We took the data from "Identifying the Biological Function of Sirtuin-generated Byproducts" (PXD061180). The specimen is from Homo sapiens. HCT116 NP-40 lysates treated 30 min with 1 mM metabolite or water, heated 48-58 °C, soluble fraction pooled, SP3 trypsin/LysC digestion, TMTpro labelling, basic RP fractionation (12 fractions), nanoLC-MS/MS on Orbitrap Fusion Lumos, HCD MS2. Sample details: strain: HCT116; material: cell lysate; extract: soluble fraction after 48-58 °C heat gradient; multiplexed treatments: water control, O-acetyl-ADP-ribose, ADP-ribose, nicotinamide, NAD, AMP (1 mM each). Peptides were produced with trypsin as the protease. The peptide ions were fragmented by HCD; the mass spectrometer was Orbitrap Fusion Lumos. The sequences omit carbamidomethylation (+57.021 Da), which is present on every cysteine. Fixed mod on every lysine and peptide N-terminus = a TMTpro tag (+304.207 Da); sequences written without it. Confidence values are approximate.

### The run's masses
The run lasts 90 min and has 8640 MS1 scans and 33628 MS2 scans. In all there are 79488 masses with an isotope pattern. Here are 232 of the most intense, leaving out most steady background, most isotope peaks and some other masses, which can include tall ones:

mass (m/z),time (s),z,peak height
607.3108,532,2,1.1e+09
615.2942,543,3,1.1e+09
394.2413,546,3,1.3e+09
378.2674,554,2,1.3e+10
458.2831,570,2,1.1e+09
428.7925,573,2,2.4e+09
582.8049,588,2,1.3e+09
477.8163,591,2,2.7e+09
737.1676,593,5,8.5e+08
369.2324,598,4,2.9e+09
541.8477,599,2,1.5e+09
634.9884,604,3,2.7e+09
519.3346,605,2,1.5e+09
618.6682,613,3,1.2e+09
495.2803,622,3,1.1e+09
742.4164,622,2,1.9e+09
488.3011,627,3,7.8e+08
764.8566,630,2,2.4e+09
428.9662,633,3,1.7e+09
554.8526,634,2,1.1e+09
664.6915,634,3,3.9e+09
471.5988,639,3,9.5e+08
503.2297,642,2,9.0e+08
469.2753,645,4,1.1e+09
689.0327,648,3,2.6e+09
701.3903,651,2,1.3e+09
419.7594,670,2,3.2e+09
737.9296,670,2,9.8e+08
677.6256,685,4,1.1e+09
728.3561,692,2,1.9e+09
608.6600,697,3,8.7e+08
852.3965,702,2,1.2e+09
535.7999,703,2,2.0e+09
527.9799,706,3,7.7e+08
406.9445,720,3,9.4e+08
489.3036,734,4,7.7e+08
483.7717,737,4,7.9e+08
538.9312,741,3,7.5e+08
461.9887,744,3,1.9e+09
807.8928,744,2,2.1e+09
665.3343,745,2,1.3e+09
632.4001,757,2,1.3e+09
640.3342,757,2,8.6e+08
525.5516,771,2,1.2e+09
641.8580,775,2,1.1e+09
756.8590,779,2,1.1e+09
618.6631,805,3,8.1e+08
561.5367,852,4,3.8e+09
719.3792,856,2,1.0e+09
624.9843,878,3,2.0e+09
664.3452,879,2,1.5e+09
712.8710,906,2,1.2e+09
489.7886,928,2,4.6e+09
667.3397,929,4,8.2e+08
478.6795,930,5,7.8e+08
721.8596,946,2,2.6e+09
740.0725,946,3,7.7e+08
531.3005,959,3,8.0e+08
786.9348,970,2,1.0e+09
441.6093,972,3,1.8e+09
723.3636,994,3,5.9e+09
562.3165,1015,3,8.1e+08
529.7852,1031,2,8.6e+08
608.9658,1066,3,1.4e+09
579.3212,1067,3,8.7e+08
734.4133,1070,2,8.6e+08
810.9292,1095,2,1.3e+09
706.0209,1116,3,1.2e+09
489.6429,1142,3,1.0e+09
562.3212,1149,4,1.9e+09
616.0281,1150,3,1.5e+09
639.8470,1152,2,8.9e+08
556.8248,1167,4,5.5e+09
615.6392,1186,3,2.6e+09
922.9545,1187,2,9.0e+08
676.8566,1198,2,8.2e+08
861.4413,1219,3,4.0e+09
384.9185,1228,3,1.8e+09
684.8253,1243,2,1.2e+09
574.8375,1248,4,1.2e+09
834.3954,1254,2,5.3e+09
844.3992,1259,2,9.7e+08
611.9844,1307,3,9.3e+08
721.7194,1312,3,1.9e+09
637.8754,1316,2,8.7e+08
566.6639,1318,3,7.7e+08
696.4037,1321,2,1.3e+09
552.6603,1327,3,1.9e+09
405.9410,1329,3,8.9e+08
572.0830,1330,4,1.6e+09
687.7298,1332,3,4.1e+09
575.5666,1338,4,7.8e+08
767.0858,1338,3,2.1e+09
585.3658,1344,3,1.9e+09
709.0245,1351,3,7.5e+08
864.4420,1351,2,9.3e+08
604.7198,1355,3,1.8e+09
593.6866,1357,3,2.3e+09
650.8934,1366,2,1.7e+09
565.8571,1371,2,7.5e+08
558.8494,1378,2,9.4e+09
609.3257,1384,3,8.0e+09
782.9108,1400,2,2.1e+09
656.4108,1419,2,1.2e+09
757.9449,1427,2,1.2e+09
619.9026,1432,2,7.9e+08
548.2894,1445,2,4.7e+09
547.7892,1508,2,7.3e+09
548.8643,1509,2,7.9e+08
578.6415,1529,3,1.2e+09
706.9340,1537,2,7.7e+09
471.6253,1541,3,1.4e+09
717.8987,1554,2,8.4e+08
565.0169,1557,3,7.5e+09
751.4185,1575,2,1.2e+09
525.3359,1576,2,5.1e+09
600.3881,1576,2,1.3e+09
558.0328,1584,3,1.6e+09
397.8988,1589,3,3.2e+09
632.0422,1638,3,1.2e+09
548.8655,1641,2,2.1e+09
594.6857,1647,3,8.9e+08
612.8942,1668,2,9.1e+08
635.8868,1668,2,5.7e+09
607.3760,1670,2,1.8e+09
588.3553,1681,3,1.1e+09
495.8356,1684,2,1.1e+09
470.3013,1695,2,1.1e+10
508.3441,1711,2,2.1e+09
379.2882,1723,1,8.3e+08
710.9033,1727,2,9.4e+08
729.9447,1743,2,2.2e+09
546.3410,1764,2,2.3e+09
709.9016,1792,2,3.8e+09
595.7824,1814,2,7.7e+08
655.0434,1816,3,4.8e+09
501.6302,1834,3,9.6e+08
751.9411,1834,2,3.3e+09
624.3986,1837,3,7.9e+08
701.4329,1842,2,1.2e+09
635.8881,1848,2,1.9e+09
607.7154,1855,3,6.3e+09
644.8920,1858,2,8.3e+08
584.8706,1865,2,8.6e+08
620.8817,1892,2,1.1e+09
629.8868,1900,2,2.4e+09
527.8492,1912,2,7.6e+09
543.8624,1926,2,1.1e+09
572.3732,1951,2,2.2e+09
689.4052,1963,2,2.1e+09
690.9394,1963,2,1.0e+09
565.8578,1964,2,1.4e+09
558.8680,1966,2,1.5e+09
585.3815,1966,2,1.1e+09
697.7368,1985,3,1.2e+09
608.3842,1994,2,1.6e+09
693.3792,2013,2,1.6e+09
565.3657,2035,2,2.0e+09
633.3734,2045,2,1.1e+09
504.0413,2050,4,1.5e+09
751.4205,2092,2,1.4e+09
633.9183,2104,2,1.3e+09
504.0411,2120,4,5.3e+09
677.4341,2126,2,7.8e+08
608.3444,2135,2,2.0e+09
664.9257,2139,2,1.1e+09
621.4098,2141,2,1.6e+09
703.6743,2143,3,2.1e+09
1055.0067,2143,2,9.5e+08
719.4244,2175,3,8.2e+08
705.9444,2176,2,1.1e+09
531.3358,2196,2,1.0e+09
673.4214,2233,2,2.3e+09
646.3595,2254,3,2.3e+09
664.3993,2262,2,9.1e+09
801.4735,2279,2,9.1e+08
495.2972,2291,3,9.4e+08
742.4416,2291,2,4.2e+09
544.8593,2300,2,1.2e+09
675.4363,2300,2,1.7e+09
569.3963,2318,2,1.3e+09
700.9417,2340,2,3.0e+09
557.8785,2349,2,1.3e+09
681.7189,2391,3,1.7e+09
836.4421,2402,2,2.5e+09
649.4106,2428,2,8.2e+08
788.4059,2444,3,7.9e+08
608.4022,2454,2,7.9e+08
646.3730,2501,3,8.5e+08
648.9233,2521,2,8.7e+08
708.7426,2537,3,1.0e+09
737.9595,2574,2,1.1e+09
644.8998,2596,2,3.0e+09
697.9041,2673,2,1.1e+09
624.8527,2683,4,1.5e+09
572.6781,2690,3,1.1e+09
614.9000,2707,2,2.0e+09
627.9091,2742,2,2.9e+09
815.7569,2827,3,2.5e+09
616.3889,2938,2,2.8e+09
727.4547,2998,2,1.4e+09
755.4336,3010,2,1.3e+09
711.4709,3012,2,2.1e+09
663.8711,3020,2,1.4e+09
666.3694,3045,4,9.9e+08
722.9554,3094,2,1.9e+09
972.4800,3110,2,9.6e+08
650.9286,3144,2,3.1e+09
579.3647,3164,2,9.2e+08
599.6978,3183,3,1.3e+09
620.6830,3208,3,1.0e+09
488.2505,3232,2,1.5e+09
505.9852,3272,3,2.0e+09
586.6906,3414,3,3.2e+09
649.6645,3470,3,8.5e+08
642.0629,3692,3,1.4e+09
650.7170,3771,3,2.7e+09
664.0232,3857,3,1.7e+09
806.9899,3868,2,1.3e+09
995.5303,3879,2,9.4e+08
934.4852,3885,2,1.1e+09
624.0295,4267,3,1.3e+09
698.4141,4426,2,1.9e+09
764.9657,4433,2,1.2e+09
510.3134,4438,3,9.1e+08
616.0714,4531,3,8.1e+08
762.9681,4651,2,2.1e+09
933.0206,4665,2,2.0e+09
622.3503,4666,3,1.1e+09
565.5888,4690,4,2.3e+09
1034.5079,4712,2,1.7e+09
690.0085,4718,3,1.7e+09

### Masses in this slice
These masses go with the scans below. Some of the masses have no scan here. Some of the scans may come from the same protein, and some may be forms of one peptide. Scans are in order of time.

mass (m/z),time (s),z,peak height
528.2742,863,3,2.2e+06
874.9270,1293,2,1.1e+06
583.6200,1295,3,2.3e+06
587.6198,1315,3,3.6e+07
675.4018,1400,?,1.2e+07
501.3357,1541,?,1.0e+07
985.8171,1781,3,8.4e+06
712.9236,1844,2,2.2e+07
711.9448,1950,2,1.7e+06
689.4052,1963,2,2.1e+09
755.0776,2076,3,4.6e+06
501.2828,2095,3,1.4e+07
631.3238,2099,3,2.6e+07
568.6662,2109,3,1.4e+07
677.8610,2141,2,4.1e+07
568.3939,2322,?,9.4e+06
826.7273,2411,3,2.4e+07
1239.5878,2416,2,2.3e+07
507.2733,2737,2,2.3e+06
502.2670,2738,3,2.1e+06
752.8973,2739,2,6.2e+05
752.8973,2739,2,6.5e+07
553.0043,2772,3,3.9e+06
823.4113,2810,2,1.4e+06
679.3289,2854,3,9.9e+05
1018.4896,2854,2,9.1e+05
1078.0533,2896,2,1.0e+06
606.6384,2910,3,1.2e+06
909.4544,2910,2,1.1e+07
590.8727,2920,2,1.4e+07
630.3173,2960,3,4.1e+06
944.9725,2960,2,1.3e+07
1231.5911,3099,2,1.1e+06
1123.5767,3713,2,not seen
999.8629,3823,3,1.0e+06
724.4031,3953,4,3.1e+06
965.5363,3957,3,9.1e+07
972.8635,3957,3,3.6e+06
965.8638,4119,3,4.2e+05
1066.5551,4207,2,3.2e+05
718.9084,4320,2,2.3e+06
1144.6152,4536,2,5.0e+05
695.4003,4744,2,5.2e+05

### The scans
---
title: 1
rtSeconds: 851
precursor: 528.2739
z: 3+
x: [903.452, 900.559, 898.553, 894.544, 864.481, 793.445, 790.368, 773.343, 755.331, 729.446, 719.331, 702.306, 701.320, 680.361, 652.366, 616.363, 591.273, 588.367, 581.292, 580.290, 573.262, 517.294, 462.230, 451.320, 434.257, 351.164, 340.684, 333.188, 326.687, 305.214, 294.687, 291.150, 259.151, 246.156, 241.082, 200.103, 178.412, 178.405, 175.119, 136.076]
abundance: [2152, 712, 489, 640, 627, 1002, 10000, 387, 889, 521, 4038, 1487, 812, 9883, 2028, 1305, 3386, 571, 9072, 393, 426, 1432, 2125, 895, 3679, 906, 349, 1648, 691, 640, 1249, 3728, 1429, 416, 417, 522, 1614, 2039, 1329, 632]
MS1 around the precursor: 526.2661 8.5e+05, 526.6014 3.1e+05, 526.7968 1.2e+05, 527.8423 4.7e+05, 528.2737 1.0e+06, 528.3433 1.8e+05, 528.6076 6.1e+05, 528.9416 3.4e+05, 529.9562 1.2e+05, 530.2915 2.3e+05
Interpretation: EM[Oxidation]VLAQEESAR
Conf.: almost certain
From: ELKS/Rab6-interacting/CAST family member 1 (ERC1, Q8IUD2)
Interpreted peaks: y7 (790.368), b3 (680.361), b2 (581.292), y6 (719.331), b1 (434.257), y5 (591.273), y8 (903.452), y4 (462.230), a3 (652.366), y3 (333.188), y6-NH3 (702.306), b2-CH4SO (517.294), y1 (175.119), b3-CH4SO (616.363), b4 (793.445), y6-H2O++ (351.164), y6-H2O (701.320), tag ion (305.214), b5 (864.481), internal-AQ (200.103), b4-CH4SO (729.446), y5-H2O (573.262), y2 (246.156), y7-NH3 (773.343)

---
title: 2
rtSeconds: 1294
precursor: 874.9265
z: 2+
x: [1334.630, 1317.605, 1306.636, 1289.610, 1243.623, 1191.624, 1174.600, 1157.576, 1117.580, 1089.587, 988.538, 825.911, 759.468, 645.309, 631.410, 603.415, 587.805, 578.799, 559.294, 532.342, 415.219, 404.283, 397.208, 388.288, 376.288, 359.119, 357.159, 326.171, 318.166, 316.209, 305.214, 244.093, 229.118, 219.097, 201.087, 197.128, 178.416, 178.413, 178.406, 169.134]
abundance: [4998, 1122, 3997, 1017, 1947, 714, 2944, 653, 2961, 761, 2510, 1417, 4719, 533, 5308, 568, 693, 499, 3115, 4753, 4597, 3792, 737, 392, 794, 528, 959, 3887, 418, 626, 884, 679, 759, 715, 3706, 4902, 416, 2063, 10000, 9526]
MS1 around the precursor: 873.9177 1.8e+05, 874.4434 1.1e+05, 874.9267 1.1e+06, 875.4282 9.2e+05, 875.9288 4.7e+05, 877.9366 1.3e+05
Interpretation: VQVQDNEGCPVEA
Conf.: almost certain
From: Filamin-A (FLNA, P21333)
Interpreted peaks: internal-PV-CO (169.134), b3 (631.410), b9 (1334.630), internal-PV (197.128), b2 (532.342), b4 (759.468), y4 (415.219), a9 (1306.636), internal-PVE (326.171), b1 (404.283), y2-H2O (201.087), b7 (1117.580), b8 (1174.600), b6 (988.538), b9-NH3 (1317.605), internal-CPV (357.159), tag ion (305.214), a1 (376.288), a7 (1089.587), internal-VE (229.118), y4-H2O (397.208), y2 (219.097), internal-QD (244.093), b8-NH3 (1157.576), a3 (603.415), internal-DNE (359.119), y3 (318.166)

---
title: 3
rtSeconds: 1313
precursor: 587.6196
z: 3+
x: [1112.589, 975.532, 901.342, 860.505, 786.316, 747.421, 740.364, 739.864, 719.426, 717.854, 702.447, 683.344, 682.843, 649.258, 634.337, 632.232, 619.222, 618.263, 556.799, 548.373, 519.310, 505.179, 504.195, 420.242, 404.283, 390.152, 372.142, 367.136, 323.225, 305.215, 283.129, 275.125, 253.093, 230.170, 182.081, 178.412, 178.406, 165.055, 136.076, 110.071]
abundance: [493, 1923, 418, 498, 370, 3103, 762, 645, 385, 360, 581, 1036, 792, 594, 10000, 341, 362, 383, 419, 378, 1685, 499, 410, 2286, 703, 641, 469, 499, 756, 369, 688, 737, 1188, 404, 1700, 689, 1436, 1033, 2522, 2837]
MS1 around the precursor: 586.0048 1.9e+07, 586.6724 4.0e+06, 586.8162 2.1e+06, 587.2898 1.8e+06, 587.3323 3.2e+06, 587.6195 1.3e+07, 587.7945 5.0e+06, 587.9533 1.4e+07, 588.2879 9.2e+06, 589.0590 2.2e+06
Interpretation: DVDIIDHHDNTY
Conf.: almost certain
From: Filamin-A (FLNA, P21333)
Interpreted peaks: b3 (634.337), b4 (747.421), H immonium (110.071), Y immonium (136.076), b1 (420.242), b6 (975.532), y1 (182.081), b2 (519.310), internal-DH (253.093), b9++ M+1 (683.344), b9++ (682.843), b10++ M+1 (740.364), internal-HH (275.125), y2 (283.129), b10++ (739.864), internal-DHH (390.152), y5 (649.258), internal-DHHD (505.179), internal-HDN (367.136), b5 (860.505), b7 (1112.589), b7++ (556.799), y7 (901.342), internal-HHDN (504.195), a4 (719.426), y6 (786.316), tag ion (305.215), y5-NH3 (632.232)

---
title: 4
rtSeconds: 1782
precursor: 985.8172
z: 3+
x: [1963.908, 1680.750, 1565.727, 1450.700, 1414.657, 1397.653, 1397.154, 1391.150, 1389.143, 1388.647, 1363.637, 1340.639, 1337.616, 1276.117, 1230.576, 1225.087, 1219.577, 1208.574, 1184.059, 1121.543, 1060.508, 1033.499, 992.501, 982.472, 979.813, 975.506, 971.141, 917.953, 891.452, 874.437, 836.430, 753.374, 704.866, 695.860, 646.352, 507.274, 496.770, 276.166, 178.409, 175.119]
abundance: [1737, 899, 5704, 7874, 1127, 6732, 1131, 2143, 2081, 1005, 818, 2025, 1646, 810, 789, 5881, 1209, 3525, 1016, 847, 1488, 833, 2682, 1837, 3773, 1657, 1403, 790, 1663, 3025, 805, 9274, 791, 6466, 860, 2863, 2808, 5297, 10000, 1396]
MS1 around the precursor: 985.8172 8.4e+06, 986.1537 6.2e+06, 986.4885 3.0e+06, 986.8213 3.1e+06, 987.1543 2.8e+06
Interpretation: SDISERPSVDDIESETGSTGALETR
Conf.: almost certain
From: Phospholipid transfer protein C2CD2L (C2CD2L, O14523)
Interpreted peaks: b11++ (753.374), y14 (1450.700), b10++ (695.860), y23++ (1225.087), y15 (1565.727), y2 (276.166), p-H2O+++ (979.813), y12 (1208.574), b13++ (874.437), b2 (507.274), b6++ (496.770), y10 (992.501), b23++ (1340.639), b15++ (982.472), y9 (891.452), b6-NH3 (975.506), y13 (1337.616), y20++ (1060.508), y1 (175.119), b21++ (1219.577), b20++ (1184.059), y16 (1680.750), y6 (646.352), y11 (1121.543), b22++ (1276.117), b5 (836.430), b14++ (917.953)

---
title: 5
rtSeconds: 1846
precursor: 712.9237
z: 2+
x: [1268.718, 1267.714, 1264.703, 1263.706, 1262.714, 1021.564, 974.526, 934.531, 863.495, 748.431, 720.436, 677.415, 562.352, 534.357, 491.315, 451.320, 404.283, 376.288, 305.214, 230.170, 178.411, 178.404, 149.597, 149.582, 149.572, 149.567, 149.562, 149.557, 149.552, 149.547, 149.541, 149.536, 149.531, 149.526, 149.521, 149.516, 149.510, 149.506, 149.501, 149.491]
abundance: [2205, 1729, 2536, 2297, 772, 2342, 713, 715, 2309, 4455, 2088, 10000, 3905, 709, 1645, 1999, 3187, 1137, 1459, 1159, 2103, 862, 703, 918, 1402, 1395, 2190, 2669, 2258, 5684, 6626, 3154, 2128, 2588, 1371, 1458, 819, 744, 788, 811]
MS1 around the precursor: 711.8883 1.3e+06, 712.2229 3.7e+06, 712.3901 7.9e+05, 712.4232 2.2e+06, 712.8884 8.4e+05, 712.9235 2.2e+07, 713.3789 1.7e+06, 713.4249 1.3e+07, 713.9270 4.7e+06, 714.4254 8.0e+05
Interpretation: VSAWPEK
Conf.: almost certain
From: Cytosolic non-specific dipeptidase (CNDP2, Q96KP4)
Interpreted peaks: y3 (677.415), b4 (748.431), b3 (562.352), b1 (404.283), y6 (1021.564), y4 (863.495), a4 (720.436), y1 (451.320), b2 (491.315), tag ion (305.214), a1 (376.288), y5 (934.531), b6 (974.526), a3 (534.357)

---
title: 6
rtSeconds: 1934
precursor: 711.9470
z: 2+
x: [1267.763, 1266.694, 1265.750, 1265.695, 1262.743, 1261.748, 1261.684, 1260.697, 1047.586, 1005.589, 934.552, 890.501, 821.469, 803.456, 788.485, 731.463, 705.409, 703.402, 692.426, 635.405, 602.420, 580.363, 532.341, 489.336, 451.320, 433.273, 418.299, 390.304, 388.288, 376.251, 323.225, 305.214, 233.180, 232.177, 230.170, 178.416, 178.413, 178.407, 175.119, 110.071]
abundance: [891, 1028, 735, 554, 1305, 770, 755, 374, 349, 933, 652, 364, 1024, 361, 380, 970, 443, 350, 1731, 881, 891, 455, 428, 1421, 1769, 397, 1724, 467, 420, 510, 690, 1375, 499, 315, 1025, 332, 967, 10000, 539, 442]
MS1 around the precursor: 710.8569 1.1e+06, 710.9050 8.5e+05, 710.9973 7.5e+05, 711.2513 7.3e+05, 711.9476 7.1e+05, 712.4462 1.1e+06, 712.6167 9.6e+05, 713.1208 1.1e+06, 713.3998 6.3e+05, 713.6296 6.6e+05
Interpretation: LAIEGPSK
Conf.: almost certain
From: Filamin-A (FLNA, P21333) (or a close relative)
Interpreted peaks: y1 (451.320), y4 (692.426), b1 (418.299), b2 (489.336), tag ion (305.214), y5 (821.469), b4 (731.463), y7 (1005.589), b3 (602.420), y3 (635.405), y6 (934.552), a1 (390.304), b5 (788.485), y5-H2O (803.456)

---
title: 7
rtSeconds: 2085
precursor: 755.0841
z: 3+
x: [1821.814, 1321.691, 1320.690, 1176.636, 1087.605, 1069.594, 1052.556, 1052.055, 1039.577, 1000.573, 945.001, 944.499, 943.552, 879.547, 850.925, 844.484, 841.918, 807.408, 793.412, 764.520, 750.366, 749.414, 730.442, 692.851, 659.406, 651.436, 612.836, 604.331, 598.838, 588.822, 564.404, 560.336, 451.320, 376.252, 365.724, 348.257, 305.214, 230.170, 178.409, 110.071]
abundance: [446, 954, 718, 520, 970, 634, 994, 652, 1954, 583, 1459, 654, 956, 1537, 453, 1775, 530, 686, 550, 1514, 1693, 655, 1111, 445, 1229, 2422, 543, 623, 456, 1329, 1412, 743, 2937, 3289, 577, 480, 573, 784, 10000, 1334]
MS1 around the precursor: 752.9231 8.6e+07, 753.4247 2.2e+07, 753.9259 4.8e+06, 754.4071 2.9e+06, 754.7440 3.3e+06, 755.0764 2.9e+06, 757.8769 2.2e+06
Interpretation: APSVANVGSHCDLSLK
Conf.: almost certain
From: Filamin-A (FLNA, P21333)
Interpreted peaks: b1 (376.252), y1 (451.320), y3 (651.436), y6 (1039.577), b6 (844.484), b12++ (750.366), y5 (879.547), y4 (764.520), y15++ M+1 (945.001), y2 (564.404), H immonium (110.071), y7++ (588.822), b4 (659.406), b5 (730.442), b9 (1087.605), b7 (943.552), y9 M+1 (1321.691), b3 (560.336), y9 (1320.690), p-NH3+++ (749.414), y15++ (944.499), b9-H2O (1069.594), b8 (1000.573), tag ion (305.214), b10++ (612.836), y7 (1176.636), a1 (348.257), b11++ (692.851)

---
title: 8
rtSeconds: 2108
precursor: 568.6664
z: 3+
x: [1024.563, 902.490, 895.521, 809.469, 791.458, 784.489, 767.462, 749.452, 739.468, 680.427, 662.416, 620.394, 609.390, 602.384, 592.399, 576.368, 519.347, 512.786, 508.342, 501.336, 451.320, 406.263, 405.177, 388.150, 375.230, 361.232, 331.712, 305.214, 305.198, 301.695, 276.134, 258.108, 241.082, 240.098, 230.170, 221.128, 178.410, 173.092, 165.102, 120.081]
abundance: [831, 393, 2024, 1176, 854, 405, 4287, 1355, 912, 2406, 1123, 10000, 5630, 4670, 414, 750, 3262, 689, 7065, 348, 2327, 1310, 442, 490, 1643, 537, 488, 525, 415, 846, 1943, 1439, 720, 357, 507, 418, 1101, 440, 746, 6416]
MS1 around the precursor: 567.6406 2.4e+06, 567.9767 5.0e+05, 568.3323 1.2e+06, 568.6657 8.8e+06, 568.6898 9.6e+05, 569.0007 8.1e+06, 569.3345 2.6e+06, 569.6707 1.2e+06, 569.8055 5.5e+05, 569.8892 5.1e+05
Interpretation: TLTFQEATGK
Conf.: almost certain
From: Cytosolic non-specific dipeptidase (CNDP2, Q96KP4)
Interpreted peaks: b3 (620.394), y2 (508.342), F immonium (120.081), y3 (609.390), b3-H2O (602.384), b4 (767.462), b2 (519.347), y4 (680.427), y1 (451.320), b5 (895.521), internal-FQ (276.134), internal-QE (258.108), b4-H2O (749.452), b1 (406.263), y5 (809.469), y4-H2O (662.416), a4 (739.468), y5-H2O (791.458), b6 (1024.563), tag ion (305.214), y4-H2O++ (331.712), internal-FQE (405.177), internal-AT (173.092), y3++ (305.198), a3 (592.399), internal-QE-H2O (240.098), b2-H2O (501.336)

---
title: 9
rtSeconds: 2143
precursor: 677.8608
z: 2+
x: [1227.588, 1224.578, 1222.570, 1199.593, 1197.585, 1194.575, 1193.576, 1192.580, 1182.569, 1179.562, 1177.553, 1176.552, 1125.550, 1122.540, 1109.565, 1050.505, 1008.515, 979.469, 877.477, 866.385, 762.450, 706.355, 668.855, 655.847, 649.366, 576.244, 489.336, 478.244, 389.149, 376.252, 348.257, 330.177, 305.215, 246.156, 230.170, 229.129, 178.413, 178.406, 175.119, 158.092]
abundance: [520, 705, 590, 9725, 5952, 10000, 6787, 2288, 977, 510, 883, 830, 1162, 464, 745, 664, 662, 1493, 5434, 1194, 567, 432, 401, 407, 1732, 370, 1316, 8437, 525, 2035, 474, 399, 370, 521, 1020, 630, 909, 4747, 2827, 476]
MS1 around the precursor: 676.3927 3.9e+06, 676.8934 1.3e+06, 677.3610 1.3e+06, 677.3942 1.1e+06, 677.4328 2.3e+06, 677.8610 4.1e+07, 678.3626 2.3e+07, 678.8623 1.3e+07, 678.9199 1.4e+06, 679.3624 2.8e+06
Interpretation: ALCLDMTAR
Conf.: almost certain
From: Oxaloacetate tautomerase FAHD1, mitochondrial (FAHD1, Q6P587)
Interpreted peaks: y4 (478.244), b5 (877.477), y1 (175.119), b1 (376.252), b3 (649.366), y8 (979.469), b2 (489.336), y7 (866.385), b7 (1109.565), b6 (1008.515), y2-NH3 (229.129), b4 (762.450), internal-CLD (389.149), y2 (246.156), y1-NH3 (158.092), a1 (348.257), y6 (706.355), p-H2O++ (668.855), y3-NH3 (330.177), y5-NH3 (576.244), tag ion (305.215)

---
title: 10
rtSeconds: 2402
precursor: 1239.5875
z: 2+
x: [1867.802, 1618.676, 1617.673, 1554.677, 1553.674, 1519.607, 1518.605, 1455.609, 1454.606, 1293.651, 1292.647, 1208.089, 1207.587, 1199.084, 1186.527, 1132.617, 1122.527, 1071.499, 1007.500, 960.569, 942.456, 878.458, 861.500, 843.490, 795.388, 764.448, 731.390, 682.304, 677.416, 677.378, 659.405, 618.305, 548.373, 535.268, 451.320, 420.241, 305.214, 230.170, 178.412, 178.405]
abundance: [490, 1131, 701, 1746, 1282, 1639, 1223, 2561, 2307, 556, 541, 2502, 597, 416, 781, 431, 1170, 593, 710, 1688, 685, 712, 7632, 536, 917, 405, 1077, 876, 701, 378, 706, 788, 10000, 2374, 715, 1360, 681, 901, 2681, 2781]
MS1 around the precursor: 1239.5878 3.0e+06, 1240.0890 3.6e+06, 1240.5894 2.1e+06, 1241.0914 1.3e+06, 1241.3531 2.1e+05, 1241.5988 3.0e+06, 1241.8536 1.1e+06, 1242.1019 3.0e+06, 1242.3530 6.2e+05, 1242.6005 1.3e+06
Interpretation: DDM[Oxidation]IFEDCGDVPSEPK
Conf.: almost certain
From: Sodium/potassium-transporting ATPase subunit beta-1 (ATP1B1, P05026)
Interpreted peaks: y2 (548.373), y5 (861.500), b10-CH4SO M+1 (1455.609), b2 (535.268), b10-CH4SO (1454.606), b11-CH4SO M+1 (1554.677), y6 (960.569), b10 M+1 (1519.607), b1 (420.241), b11-CH4SO (1553.674), b10 (1518.605), b7-CH4SO (1122.527), b11 M+1 (1618.676), b4-CH4SO (731.390), b4 (795.388), b3 (682.304), b3-CH4SO (618.305), b7 (1186.527), y1 (451.320), b5-CH4SO (878.458), b6-CH4SO (1007.500), y3-H2O (659.405), y3 (677.416), b11 (1617.673), b5 (942.456), tag ion (305.214), p-CH4SO++ (1207.587), b6 (1071.499), y9 M+1 (1293.651), y9 (1292.647), y5-H2O (843.490), y8 (1132.617), y4 (764.448)

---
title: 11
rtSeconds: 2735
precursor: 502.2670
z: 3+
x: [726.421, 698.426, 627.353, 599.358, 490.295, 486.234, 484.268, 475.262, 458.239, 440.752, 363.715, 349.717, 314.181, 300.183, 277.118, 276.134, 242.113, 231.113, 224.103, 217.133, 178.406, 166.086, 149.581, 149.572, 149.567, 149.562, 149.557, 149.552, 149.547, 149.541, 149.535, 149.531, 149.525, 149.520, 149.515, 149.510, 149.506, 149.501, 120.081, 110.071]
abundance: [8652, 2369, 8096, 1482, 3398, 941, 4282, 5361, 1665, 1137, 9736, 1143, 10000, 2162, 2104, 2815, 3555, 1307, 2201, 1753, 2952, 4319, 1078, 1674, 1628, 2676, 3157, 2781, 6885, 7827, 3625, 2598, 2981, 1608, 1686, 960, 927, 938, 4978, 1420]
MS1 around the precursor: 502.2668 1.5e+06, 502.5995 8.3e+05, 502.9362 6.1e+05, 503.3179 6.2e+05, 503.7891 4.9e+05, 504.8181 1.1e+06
Interpretation: GQHVPGSPFQF
Conf.: almost certain
From: Filamin-A (FLNA, P21333) (or a close relative)
Interpreted peaks: b3++ (314.181), b4++ (363.715), b4 (726.421), b3 (627.353), b7-H2O++ (475.262), F immonium (120.081), y1 (166.086), b7++ (484.268), internal-PGS (242.113), b2 (490.295), y2-H2O (276.134), a4 (698.426), internal-PGS-H2O (224.103), y2-NH3 (277.118), a3 (599.358), H immonium (110.071), b6++ (440.752), internal-PGSPF (486.234)

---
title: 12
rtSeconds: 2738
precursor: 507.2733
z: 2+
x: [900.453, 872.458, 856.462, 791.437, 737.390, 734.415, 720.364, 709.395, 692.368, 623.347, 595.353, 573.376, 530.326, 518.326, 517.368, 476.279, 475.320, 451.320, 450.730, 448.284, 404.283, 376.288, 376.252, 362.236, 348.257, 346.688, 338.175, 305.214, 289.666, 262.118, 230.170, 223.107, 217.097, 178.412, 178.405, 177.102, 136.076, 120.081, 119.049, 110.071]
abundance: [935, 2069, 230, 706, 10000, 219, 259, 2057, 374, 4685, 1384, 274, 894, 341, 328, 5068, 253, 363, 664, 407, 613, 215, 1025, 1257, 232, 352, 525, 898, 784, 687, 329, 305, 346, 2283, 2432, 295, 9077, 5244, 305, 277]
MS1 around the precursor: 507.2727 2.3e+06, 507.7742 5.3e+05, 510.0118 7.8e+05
Interpretation: APGFGGFG
Conf.: about even
From: Coatomer subunit delta (ARCN1, P48444), if the peptide is right
Interpreted peaks: F immonium (120.081), b1 (376.252), tag ion (305.214), b3 (530.326), b6 (791.437), y3-H2O (262.118), y2 (223.107), a1 (348.257), b5 (734.415)

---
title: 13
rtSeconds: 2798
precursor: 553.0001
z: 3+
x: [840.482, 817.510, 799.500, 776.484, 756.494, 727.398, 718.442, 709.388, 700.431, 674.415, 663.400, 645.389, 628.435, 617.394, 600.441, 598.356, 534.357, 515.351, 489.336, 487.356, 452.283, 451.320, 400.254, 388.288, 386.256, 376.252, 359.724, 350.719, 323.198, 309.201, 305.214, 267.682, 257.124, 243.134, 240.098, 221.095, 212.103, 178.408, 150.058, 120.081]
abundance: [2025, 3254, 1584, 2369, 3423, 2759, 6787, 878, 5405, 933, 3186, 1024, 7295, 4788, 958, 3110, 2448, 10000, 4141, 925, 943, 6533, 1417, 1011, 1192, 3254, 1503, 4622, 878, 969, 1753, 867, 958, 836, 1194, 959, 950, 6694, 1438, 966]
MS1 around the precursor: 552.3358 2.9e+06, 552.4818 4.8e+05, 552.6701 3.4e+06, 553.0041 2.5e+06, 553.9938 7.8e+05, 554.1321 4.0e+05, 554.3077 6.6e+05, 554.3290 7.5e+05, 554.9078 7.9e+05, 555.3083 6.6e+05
Interpretation: ALQTVIEM[Oxidation]K
Conf.: almost certain
From: ELKS/Rab6-interacting/CAST family member 1 (ERC1, Q8IUD2) (or a close relative)
Interpreted peaks: b4 (718.442), y1 (451.320), b4-H2O (700.431), b3 (617.394), b2 (489.336), b1 (376.252), b5 (817.510), y3-CH4SO (663.400), y2 (598.356), y3 (727.398), y2-CH4SO (534.357), y4-CH4SO (776.484), y4 (840.482), tag ion (305.214), b5-H2O (799.500), y3-H2O (709.388), internal-IE (243.134)

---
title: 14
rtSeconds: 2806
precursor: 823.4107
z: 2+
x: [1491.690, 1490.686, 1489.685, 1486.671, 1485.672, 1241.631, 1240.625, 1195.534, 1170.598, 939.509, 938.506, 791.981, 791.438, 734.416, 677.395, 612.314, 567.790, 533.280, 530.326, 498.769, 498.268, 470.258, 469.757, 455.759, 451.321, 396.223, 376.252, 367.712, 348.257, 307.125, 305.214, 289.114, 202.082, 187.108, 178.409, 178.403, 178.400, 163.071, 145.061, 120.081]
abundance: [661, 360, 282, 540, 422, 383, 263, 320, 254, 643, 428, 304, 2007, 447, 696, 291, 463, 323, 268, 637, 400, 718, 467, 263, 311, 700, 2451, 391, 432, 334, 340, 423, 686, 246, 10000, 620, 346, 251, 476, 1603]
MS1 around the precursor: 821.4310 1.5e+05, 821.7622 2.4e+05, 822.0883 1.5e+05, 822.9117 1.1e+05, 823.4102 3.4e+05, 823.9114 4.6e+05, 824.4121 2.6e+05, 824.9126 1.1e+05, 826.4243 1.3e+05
Interpretation: APGFGGFGSSAVSGGS
Conf.: almost certain
From: Coatomer subunit delta (ARCN1, P48444)
Interpreted peaks: b1 (376.252), b6 (791.438), F immonium (120.081), b4 (677.395), y3-H2O (202.082), y2-H2O (145.061), b5 (734.416), a1 (348.257), b7 (938.506), y4-H2O (289.114), b11 M+1 (1241.631), tag ion (305.214), y4 (307.125), b3 (530.326), b11 (1240.625), y2 (163.071)

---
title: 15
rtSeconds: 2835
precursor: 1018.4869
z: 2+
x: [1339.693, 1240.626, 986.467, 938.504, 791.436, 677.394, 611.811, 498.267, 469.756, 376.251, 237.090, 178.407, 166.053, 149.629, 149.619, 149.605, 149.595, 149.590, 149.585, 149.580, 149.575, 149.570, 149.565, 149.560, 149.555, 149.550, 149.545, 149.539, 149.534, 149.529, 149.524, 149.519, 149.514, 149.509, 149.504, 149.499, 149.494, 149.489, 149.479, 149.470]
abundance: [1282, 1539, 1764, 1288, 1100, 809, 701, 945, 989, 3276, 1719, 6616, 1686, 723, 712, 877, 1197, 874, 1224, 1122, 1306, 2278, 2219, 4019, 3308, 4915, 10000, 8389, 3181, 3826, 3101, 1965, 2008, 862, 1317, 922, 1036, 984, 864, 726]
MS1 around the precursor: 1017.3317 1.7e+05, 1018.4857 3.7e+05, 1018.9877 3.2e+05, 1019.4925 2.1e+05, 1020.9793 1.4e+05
Against scan 14, this peptide measures about 390.15 Da heavier. Recurring here: that scan's b1, b4, b6, b7 and b11.
Interpretation: APGFGGFGSSAVSGGSTAAM[Oxidation]
Conf.: highly likely
From: Coatomer subunit delta (ARCN1, P48444)
Interpreted peaks: b1 (376.251), y2 (237.090), y1 (166.053), b11 (1240.626), b7 (938.504), b12 (1339.693), b6 (791.436), b4 (677.394)

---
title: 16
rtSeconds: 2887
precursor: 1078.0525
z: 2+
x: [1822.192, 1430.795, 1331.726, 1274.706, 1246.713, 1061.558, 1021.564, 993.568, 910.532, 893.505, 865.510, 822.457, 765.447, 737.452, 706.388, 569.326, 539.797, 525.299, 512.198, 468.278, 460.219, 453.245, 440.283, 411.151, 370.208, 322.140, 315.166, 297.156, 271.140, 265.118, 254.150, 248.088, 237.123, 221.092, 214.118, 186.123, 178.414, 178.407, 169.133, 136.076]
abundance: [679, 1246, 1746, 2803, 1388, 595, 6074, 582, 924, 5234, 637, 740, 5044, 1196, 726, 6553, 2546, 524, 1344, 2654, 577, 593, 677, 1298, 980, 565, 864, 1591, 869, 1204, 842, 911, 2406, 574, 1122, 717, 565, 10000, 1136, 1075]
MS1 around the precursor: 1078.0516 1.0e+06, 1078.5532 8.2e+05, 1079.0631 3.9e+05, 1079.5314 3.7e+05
Interpretation: YTPVQQGPVGVNVTYGGD
Conf.: almost certain
From: Filamin-A (FLNA, P21333)
Interpreted peaks: b2 (569.326), b6 (1021.564), b5 (893.505), b4 (765.447), b9 (1274.706), b1 (468.278), internal-TY-CO (237.123), b10 (1331.726), internal-NVT-H2O (297.156), a9 (1246.713), y5 (512.198), y4 (411.151), b11 (1430.795), internal-TY (265.118), a4 (737.452), internal-VN (214.118), Y immonium (136.076), internal-VGVN (370.208), y3 (248.088), internal-GVN (271.140), internal-NVT (315.166), internal-GPV (254.150), internal-VN-CO (186.123), a1 (440.283), a5 (865.510), b7-NH3 (1061.558), internal-PVQQ (453.245), a6 (993.568), internal-YG (221.092), internal-TYG (322.140)

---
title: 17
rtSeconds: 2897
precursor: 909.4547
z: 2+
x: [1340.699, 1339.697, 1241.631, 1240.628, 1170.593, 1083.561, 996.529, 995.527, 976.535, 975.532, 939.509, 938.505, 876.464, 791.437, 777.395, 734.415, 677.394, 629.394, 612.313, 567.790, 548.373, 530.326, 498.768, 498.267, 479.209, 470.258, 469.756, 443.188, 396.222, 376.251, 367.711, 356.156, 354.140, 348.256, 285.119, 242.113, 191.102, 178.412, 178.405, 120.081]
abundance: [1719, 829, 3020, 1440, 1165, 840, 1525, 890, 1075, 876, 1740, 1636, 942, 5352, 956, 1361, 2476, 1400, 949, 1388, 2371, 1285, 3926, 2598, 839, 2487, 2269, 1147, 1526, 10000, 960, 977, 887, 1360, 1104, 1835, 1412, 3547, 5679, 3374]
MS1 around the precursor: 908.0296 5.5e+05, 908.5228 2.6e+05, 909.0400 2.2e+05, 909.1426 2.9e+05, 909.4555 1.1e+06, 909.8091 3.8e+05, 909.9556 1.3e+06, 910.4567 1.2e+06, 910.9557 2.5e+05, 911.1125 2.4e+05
Against scan 14, this peptide measures about 172.09 Da heavier. Recurring here: that scan's b1, b3, b4, b5, b6, b7 and b11. Shifted by that mass: that scan's y4 to 479.209 (y6 here).
Interpretation: APGFGGFGSSAVSGGSTA
Conf.: almost certain
From: Coatomer subunit delta (ARCN1, P48444)
Interpreted peaks: b1 (376.251), b6 (791.437), F immonium (120.081), b4 (677.394), b7 M+1 (939.509), b7 (938.505), b11 (1240.628), y2 (191.102), b5 (734.415), a1 (348.256), b3 (530.326), b8 (995.527), y6 (479.209), b12 (1339.697)

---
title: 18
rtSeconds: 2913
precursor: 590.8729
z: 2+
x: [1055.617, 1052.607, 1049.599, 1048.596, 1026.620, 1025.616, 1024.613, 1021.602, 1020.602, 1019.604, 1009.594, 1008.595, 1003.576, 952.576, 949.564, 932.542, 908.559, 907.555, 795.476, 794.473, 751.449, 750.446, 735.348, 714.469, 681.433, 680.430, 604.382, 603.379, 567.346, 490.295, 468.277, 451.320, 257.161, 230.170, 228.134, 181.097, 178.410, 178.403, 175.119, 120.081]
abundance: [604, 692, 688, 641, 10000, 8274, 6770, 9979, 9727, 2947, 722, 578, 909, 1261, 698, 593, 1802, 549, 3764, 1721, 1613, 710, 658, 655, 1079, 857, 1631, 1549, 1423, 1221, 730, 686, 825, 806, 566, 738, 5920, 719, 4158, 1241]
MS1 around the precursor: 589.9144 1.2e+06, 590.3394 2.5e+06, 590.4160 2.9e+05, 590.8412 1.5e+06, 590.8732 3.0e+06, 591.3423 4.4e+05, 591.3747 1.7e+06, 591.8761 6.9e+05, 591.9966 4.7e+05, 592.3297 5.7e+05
Interpretation: YVLNIVR
Conf.: highly likely
From: Sodium/potassium-transporting ATPase subunit beta-1 (ATP1B1, P05026)
Interpreted peaks: y1 (175.119), b4 (794.473), b2 (567.346), b3 (680.430), y2-NH3 (257.161), b1 (468.277), b5 (907.555)

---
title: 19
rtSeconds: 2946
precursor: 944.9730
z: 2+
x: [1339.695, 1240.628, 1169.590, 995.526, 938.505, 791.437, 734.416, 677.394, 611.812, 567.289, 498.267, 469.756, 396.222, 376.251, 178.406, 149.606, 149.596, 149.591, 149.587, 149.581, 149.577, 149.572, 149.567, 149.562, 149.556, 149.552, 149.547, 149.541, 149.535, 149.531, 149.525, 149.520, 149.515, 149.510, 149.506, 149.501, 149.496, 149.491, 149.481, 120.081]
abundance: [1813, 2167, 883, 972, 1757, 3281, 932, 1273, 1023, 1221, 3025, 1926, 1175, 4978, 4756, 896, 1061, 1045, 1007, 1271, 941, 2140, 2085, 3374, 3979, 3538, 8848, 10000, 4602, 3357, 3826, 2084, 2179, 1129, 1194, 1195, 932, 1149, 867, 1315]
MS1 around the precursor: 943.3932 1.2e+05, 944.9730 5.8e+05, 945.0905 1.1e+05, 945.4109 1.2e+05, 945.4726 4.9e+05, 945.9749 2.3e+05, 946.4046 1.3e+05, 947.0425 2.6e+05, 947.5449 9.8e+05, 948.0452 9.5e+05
Against scan 17, this peptide measures about 71.04 Da heavier. The peaks in common include scan 17's b1, b4, b5, b6, b7, b8, b11 and b12.
Interpretation: APGFGGFGSSAVSGGSTAA
Conf.: almost certain
From: Coatomer subunit delta (ARCN1, P48444)
Interpreted peaks: b1 (376.251), b6 (791.437), b11 (1240.628), b12 (1339.695), b7 (938.505), F immonium (120.081), b4 (677.394), b8 (995.526), b5 (734.416), b10 (1169.590)

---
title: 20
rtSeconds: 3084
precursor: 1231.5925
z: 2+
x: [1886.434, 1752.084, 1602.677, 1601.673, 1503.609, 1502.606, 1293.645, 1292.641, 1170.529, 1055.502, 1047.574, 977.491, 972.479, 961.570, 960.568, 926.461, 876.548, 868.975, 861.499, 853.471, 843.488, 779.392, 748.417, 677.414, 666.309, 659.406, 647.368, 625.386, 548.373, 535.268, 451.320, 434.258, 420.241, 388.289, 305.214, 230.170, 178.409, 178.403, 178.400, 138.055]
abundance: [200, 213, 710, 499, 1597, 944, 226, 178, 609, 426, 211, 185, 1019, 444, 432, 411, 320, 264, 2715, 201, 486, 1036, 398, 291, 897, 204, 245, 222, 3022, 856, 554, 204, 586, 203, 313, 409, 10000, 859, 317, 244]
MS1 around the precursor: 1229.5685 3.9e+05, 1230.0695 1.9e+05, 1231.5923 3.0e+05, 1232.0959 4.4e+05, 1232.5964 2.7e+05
Relative to scan 10, the neutral mass is about 15.99 Da lighter. The peaks in common include scan 10's b1, b2, y1, y2, y3, y5, y6 and y9. Shifted by that mass: that scan's b3 to 666.309, b4 to 779.392, b5 to 926.461, b6 to 1055.502, b7 to 1170.529.
Interpretation: DDMIFEDCGDVPSEPK
Conf.: almost certain
From: Sodium/potassium-transporting ATPase subunit beta-1 (ATP1B1, P05026)
Interpreted peaks: y2 (548.373), y5 (861.499), b10 M+1 (1503.609), b4 (779.392), b10 (1502.606), b3 (666.309), b2 (535.268), b11 M+1 (1602.677), b7 (1170.529), b1 (420.241), y1 (451.320), b11 (1601.673), y5-H2O (843.488), y6 M+1 (961.570), y6 (960.568), b6 (1055.502), b5 (926.461), tag ion (305.214), y3 (677.414), y9 M+1 (1293.645), y3-H2O (659.406), y9 (1292.641)

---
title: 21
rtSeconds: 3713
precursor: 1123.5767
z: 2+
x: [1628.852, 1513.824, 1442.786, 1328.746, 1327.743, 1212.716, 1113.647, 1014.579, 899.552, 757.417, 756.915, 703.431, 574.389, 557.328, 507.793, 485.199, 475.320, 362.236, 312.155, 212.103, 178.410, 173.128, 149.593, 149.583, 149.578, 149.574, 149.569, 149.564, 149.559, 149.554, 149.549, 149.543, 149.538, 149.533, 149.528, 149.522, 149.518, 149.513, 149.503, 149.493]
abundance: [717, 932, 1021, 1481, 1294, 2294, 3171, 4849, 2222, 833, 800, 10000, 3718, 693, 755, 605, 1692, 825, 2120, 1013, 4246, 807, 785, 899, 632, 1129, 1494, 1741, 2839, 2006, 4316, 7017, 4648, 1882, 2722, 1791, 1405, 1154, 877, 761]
Interpretation: GLVEPVDVVDNADGTQTVN
Conf.: almost certain
From: Filamin-A (FLNA, P21333)
Interpreted peaks: b4 (703.431), b7 (1014.579), b3 (574.389), b8 (1113.647), b9 (1212.716), b6 (899.552), internal-PVD (312.155), b2 (475.320), b10 M+1 (1328.746), b10 (1327.743), b1 (362.236)

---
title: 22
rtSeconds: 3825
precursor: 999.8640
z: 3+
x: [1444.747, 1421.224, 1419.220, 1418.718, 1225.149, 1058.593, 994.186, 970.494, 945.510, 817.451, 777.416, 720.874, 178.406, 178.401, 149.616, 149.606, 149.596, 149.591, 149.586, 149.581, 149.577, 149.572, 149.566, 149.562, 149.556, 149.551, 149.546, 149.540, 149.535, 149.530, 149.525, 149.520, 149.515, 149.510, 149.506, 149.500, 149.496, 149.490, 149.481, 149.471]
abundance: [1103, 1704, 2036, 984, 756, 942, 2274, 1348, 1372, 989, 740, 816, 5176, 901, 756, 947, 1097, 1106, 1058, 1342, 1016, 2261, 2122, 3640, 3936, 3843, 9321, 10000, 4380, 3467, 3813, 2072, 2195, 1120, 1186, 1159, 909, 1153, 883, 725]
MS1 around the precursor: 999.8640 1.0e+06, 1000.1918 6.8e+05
Interpretation: EDRPISFYQLGSNQLQSNAVSLAR
Conf.: highly likely
From: Arf-GAP with SH3 domain, ANK repeat and PH domain-containing protein 2 (ASAP2, O43150)
Interpreted peaks: p-NH3+++ (994.186), y9 (945.510), b14++ (970.494), y14 (1444.747), y8 (817.451), y10 (1058.593), b9++ (720.874), y22++ (1225.149), b10++ (777.416)

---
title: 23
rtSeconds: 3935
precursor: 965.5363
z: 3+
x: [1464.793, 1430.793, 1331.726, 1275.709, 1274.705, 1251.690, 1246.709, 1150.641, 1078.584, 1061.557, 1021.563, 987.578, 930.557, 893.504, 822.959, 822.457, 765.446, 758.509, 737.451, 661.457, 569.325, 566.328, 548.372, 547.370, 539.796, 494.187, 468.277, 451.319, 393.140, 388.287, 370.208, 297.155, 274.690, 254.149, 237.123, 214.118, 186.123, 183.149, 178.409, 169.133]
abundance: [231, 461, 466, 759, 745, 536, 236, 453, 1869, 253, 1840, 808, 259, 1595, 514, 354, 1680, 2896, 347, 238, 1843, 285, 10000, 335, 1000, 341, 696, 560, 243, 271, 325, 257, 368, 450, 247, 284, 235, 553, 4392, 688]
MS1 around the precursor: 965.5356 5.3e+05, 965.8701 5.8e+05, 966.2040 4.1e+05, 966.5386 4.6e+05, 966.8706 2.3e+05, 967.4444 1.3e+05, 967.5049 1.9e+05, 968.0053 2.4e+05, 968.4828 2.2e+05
Compared with scan 16, this peptide measures about 739.50 Da heavier. Shared peaks include that scan's b1, b2, b4, b5, b6, b9, b10 and b11. Moved by the same mass: scan 16's y3 to 987.578 (y7 here), y4 to 1150.641 (y8 here), y5 to 1251.690 (y9 here).
Interpretation: YTPVQQGPVGVNVTYGGDPIPK
Conf.: almost certain
From: Filamin-A (FLNA, P21333)
Interpreted peaks: y2 (548.372), y4 (758.509), b7 (1078.584), b2 (569.325), b6 (1021.563), b4 (765.446), b5 (893.504), y7 (987.578), b9 M+1 (1275.709), b9 (1274.705), b1 (468.277), y1 (451.319), y9 (1251.690), b10 (1331.726), b11 (1430.793), y8 (1150.641), internal-GPV (254.149), y2++ (274.690), a4 (737.451), internal-VGVN (370.208), internal-PVGVNV (566.328), internal-VN (214.118), y6 (930.557), b7-NH3 (1061.557), internal-YGGD (393.140), y3 (661.457), a9 (1246.709), internal-VN-CO (186.123), y11 (1464.793)

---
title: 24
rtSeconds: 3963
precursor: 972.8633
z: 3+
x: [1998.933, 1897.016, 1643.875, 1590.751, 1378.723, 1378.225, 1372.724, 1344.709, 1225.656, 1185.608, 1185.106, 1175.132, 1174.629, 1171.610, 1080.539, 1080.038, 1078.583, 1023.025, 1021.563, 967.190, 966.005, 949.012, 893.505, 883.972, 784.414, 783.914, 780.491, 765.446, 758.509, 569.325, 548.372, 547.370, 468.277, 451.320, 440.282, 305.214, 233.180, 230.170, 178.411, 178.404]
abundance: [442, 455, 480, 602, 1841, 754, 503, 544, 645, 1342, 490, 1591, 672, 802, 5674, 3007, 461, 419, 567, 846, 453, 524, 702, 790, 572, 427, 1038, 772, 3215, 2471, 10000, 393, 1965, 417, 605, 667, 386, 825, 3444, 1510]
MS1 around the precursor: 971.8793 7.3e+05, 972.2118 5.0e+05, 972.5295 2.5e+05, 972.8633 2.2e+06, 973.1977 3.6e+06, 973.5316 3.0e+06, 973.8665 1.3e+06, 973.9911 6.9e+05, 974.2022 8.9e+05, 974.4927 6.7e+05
Against scan 23, this peptide measures about 21.98 Da heavier. Shared peaks include that scan's b2, b4, b5, b6, b7, y1, y2 and y4.
Interpretation: YTPVQQGPVGVNVTYGGDPIPK plus a sodium ion in place of a proton (+21.982 Da), site not determined
Conf.: highly likely
From: Filamin-A (FLNA, P21333)
Interpreted peaks: y2 (548.372), y4 (758.509), b2 (569.325), b1 (468.277), y20++ M+1 (1175.132), p-NH3+++ (967.190), b4 (765.446), b5 (893.505), y20++ (1174.629), tag ion (305.214), a1 (440.282), b6 (1021.563), b7 (1078.583), y1 (451.320)

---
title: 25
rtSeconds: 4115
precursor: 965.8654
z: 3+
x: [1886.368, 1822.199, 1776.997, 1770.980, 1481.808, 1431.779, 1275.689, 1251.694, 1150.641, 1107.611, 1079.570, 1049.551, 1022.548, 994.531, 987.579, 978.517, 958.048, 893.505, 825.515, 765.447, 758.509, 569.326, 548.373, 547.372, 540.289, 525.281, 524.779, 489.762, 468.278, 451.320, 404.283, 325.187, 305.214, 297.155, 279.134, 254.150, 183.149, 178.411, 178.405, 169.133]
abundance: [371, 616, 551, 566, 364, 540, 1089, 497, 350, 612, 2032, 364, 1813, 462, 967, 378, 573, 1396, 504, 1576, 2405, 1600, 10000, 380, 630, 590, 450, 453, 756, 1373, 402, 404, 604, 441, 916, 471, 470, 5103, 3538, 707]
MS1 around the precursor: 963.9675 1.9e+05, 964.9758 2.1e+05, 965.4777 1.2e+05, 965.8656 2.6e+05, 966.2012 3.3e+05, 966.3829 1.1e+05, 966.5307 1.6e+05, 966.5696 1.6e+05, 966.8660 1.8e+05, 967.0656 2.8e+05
Relative to scan 23, the neutral mass is about 0.99 Da heavier. Recurring here: scan 23's b4, b5, y1, y2, y4, y7, y8 and y9. Moved by the same mass: that scan's b6 to 1022.548, b7 to 1079.570, b9 to 1275.689, b11 to 1431.779.
Interpretation: YTPVQQ[Deamidated]GPVGVNVTYGGDPIPK
Conf.: almost certain
From: Filamin-A (FLNA, P21333)
Interpreted peaks: y2 (548.373), y4 (758.509), b7 (1079.570), b6 (1022.548), b2 (569.326), b4 (765.447), b5 (893.505), y1 (451.320), b9 (1275.689), y7 (987.579), b1 (468.278), tag ion (305.214), b11 (1431.779), y9 (1251.694), internal-GPV (254.150), internal-PVQ (325.187), y8 (1150.641)

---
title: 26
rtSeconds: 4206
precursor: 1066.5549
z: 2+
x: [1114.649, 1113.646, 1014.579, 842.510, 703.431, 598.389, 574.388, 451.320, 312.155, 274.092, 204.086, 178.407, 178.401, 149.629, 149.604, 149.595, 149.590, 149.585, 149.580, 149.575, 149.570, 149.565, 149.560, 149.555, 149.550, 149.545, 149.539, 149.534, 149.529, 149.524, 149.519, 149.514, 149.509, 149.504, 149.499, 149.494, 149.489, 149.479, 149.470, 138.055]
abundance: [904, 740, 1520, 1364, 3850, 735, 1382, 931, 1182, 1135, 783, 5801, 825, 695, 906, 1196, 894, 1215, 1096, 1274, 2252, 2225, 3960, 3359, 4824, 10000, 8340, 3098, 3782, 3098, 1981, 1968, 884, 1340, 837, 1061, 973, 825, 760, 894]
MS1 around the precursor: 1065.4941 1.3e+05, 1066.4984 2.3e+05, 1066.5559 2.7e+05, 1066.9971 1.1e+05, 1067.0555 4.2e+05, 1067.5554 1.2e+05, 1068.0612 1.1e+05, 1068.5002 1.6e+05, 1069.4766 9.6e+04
Relative to scan 21, this peptide measures about 114.04 Da lighter. Shared peaks include scan 21's b3, b4, b7 and b8.
Interpretation: GLVEPVDVVDNADGTQTV
Conf.: about even
From: Filamin-A (FLNA, P21333), if the peptide is right
Interpreted peaks: b4 (703.431), b7 (1014.579), b3 (574.388), b8 M+1 (1114.649), b8 (1113.646)

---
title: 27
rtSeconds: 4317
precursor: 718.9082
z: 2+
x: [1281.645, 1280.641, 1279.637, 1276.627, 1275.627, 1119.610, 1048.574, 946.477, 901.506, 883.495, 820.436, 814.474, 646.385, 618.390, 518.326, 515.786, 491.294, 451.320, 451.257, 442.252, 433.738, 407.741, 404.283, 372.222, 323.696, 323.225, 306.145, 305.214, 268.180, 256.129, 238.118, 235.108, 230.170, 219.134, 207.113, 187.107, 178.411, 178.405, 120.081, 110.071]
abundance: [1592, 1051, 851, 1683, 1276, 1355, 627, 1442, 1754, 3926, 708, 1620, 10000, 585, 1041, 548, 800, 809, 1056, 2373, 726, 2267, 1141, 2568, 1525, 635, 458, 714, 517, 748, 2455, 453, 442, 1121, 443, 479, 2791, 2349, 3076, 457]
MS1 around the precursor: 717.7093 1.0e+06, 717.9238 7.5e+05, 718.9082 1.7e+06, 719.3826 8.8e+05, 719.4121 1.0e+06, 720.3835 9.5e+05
Interpretation: VNQPASFAVSL
Conf.: almost certain
From: Filamin-A (FLNA, P21333)
Interpreted peaks: b3 (646.385), b6-H2O (883.495), F immonium (120.081), internal-PAS-H2O (238.118), b6 (901.506), b5 (814.474), b8 (1119.610), b1 (404.283), y2 (219.134), b2 (518.326), internal-PAS (256.129), tag ion (305.214), b7 (1048.574), a3 (618.390), internal-VS (187.107), internal-ASF (306.145), internal-SF (235.108), internal-SF-CO (207.113)

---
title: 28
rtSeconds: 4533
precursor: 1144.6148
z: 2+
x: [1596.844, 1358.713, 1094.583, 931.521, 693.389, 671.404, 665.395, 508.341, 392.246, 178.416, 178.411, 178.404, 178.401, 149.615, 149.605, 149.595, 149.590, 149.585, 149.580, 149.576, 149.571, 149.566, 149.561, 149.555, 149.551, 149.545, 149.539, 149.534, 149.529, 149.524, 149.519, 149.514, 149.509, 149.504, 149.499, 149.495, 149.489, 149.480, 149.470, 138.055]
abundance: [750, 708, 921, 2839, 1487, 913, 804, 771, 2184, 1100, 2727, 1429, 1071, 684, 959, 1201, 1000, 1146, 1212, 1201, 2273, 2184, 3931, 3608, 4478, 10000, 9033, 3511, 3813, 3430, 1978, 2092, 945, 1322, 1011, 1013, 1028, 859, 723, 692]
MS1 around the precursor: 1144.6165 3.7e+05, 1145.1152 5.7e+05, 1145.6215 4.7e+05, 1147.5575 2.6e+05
Interpretation: SPGFPLQYYPYYGK
Conf.: highly likely
From: Sodium/potassium-transporting ATPase subunit beta-1 (ATP1B1, P05026)
Interpreted peaks: y5 (931.521), b1 (392.246), b4 (693.389), y6 (1094.583), y3 (671.404), a4 (665.395), y2 (508.341)

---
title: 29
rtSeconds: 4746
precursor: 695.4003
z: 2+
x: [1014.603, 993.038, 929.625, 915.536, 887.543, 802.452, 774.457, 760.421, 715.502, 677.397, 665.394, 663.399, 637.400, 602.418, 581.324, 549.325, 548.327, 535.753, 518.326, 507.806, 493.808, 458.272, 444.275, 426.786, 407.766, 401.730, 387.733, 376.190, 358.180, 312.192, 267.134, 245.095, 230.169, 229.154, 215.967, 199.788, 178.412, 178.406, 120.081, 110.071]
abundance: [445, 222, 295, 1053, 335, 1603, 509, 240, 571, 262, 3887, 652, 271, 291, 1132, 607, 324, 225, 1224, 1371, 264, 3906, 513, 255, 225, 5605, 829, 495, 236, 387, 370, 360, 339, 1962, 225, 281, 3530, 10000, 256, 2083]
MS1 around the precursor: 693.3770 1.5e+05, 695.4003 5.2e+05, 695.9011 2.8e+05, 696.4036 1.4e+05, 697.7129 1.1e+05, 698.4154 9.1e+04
Interpretation: NVFHLVM[Oxidation]PL
Conf.: almost certain
From: Nuclear exosome regulator NRDE2 (NRDE2, Q9H7Z3)
Interpreted peaks: b4++ (401.730), b5++ (458.272), b3 (665.394), H immonium (110.071), y2 (229.154), b4 (802.452), b6++ (507.806), b2 (518.326), b7++ (581.324), b5 (915.536), p-CH4SO++ (663.399), a4 (774.457), y3 (376.190), b6 (1014.603), y3-CH4SO (312.192), internal-M[Oxidation]P (245.095), a5 (887.543), a3 (637.400), F immonium (120.081), y3-H2O (358.180)

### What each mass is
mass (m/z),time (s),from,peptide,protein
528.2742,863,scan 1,EM[Oxidation]VLAQEESAR,ERC1
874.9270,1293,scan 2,VQVQDNEGCPVEA,FLNA
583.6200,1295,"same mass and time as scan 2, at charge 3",VQVQDNEGCPVEA,FLNA
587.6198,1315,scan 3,DVDIIDHHDNTY,FLNA
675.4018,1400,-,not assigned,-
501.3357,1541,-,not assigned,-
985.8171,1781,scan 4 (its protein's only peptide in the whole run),SDISERPSVDDIESETGSTGALETR,C2CD2L (rests on one peptide)
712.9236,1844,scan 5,VSAWPEK,CNDP2
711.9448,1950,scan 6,LAIEGPSK,FLNA (or a close relative)
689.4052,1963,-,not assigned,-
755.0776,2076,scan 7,APSVANVGSHCDLSLK,FLNA
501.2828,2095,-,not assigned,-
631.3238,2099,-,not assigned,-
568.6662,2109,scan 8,TLTFQEATGK,CNDP2
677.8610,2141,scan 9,ALCLDMTAR,FAHD1
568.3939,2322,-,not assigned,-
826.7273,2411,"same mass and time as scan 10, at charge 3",DDM[Oxidation]IFEDCGDVPSEPK,ATP1B1
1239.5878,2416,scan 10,DDM[Oxidation]IFEDCGDVPSEPK,ATP1B1
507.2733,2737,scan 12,APGFGGFG (uncertain),"ARCN1, if the peptide is right"
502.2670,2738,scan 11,GQHVPGSPFQF,FLNA (or a close relative)
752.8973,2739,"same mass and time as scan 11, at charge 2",GQHVPGSPFQF,FLNA (or a close relative)
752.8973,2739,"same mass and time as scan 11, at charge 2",GQHVPGSPFQF,FLNA (or a close relative)
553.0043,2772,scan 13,ALQTVIEM[Oxidation]K,ERC1 (or a close relative)
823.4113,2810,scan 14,APGFGGFGSSAVSGGS,ARCN1
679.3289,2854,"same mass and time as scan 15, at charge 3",APGFGGFGSSAVSGGSTAAM[Oxidation],ARCN1
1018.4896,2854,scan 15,APGFGGFGSSAVSGGSTAAM[Oxidation],ARCN1
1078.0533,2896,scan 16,YTPVQQGPVGVNVTYGGD,FLNA
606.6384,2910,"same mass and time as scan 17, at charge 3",APGFGGFGSSAVSGGSTA,ARCN1
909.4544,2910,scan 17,APGFGGFGSSAVSGGSTA,ARCN1
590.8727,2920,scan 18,YVLNIVR,ATP1B1
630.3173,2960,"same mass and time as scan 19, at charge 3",APGFGGFGSSAVSGGSTAA,ARCN1
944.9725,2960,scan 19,APGFGGFGSSAVSGGSTAA,ARCN1
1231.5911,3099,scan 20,DDMIFEDCGDVPSEPK,ATP1B1
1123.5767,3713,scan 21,GLVEPVDVVDNADGTQTVN,FLNA
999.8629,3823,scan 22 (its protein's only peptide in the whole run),EDRPISFYQLGSNQLQSNAVSLAR,ASAP2 (rests on one peptide)
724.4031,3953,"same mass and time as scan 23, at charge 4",YTPVQQGPVGVNVTYGGDPIPK,FLNA
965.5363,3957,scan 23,YTPVQQGPVGVNVTYGGDPIPK,FLNA
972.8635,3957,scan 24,YTPVQQGPVGVNVTYGGDPIPK with a sodium ion in place of a proton (+21.982 Da); the site is not settled,FLNA
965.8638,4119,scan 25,YTPVQQ[Deamidated]GPVGVNVTYGGDPIPK,FLNA
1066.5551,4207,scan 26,GLVEPVDVVDNADGTQTV (uncertain),"FLNA, if the peptide is right"
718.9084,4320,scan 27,VNQPASFAVSL,FLNA
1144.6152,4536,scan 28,SPGFPLQYYPYYGK,ATP1B1
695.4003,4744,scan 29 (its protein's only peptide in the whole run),NVFHLVM[Oxidation]PL,NRDE2 (rests on one peptide)

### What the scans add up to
- Scans 1 and 13: 2 peptides of ELKS/Rab6-interacting/CAST family member 1 (ERC1, Q8IUD2). These scans cover residues 379-387 and 857-867 of its 1116 residues. 1 of the peptides could also come from a close relative.
- Scans 2, 3, 6, 7, 11, 16, 21, 23, 24, 25 and 27: 9 peptides of Filamin-A (FLNA, P21333). These scans cover residues 709-721, 922-933, 937-958, 1492-1510, 1900-1907, 2150-2165, 2218-2228 and 2347-2357 of its 2647 residues. 2 of the peptides could also come from a close relative. Scan 26 may belong here too.
- Scans 5 and 8: 2 peptides of Cytosolic non-specific dipeptidase (CNDP2, Q96KP4). These scans cover residues 31-37 and 421-430 of its 475 residues.
- Scans 10, 18, 20 and 28: 3 peptides of Sodium/potassium-transporting ATPase subunit beta-1 (ATP1B1, P05026). These scans cover residues 101-107, 119-134 and 235-248 of its 303 residues.
- Scans 14, 15, 17 and 19: 4 peptides of Coatomer subunit delta (ARCN1, P48444). These scans cover residues 180-199 of its 511 residues. Scan 12 may belong here too.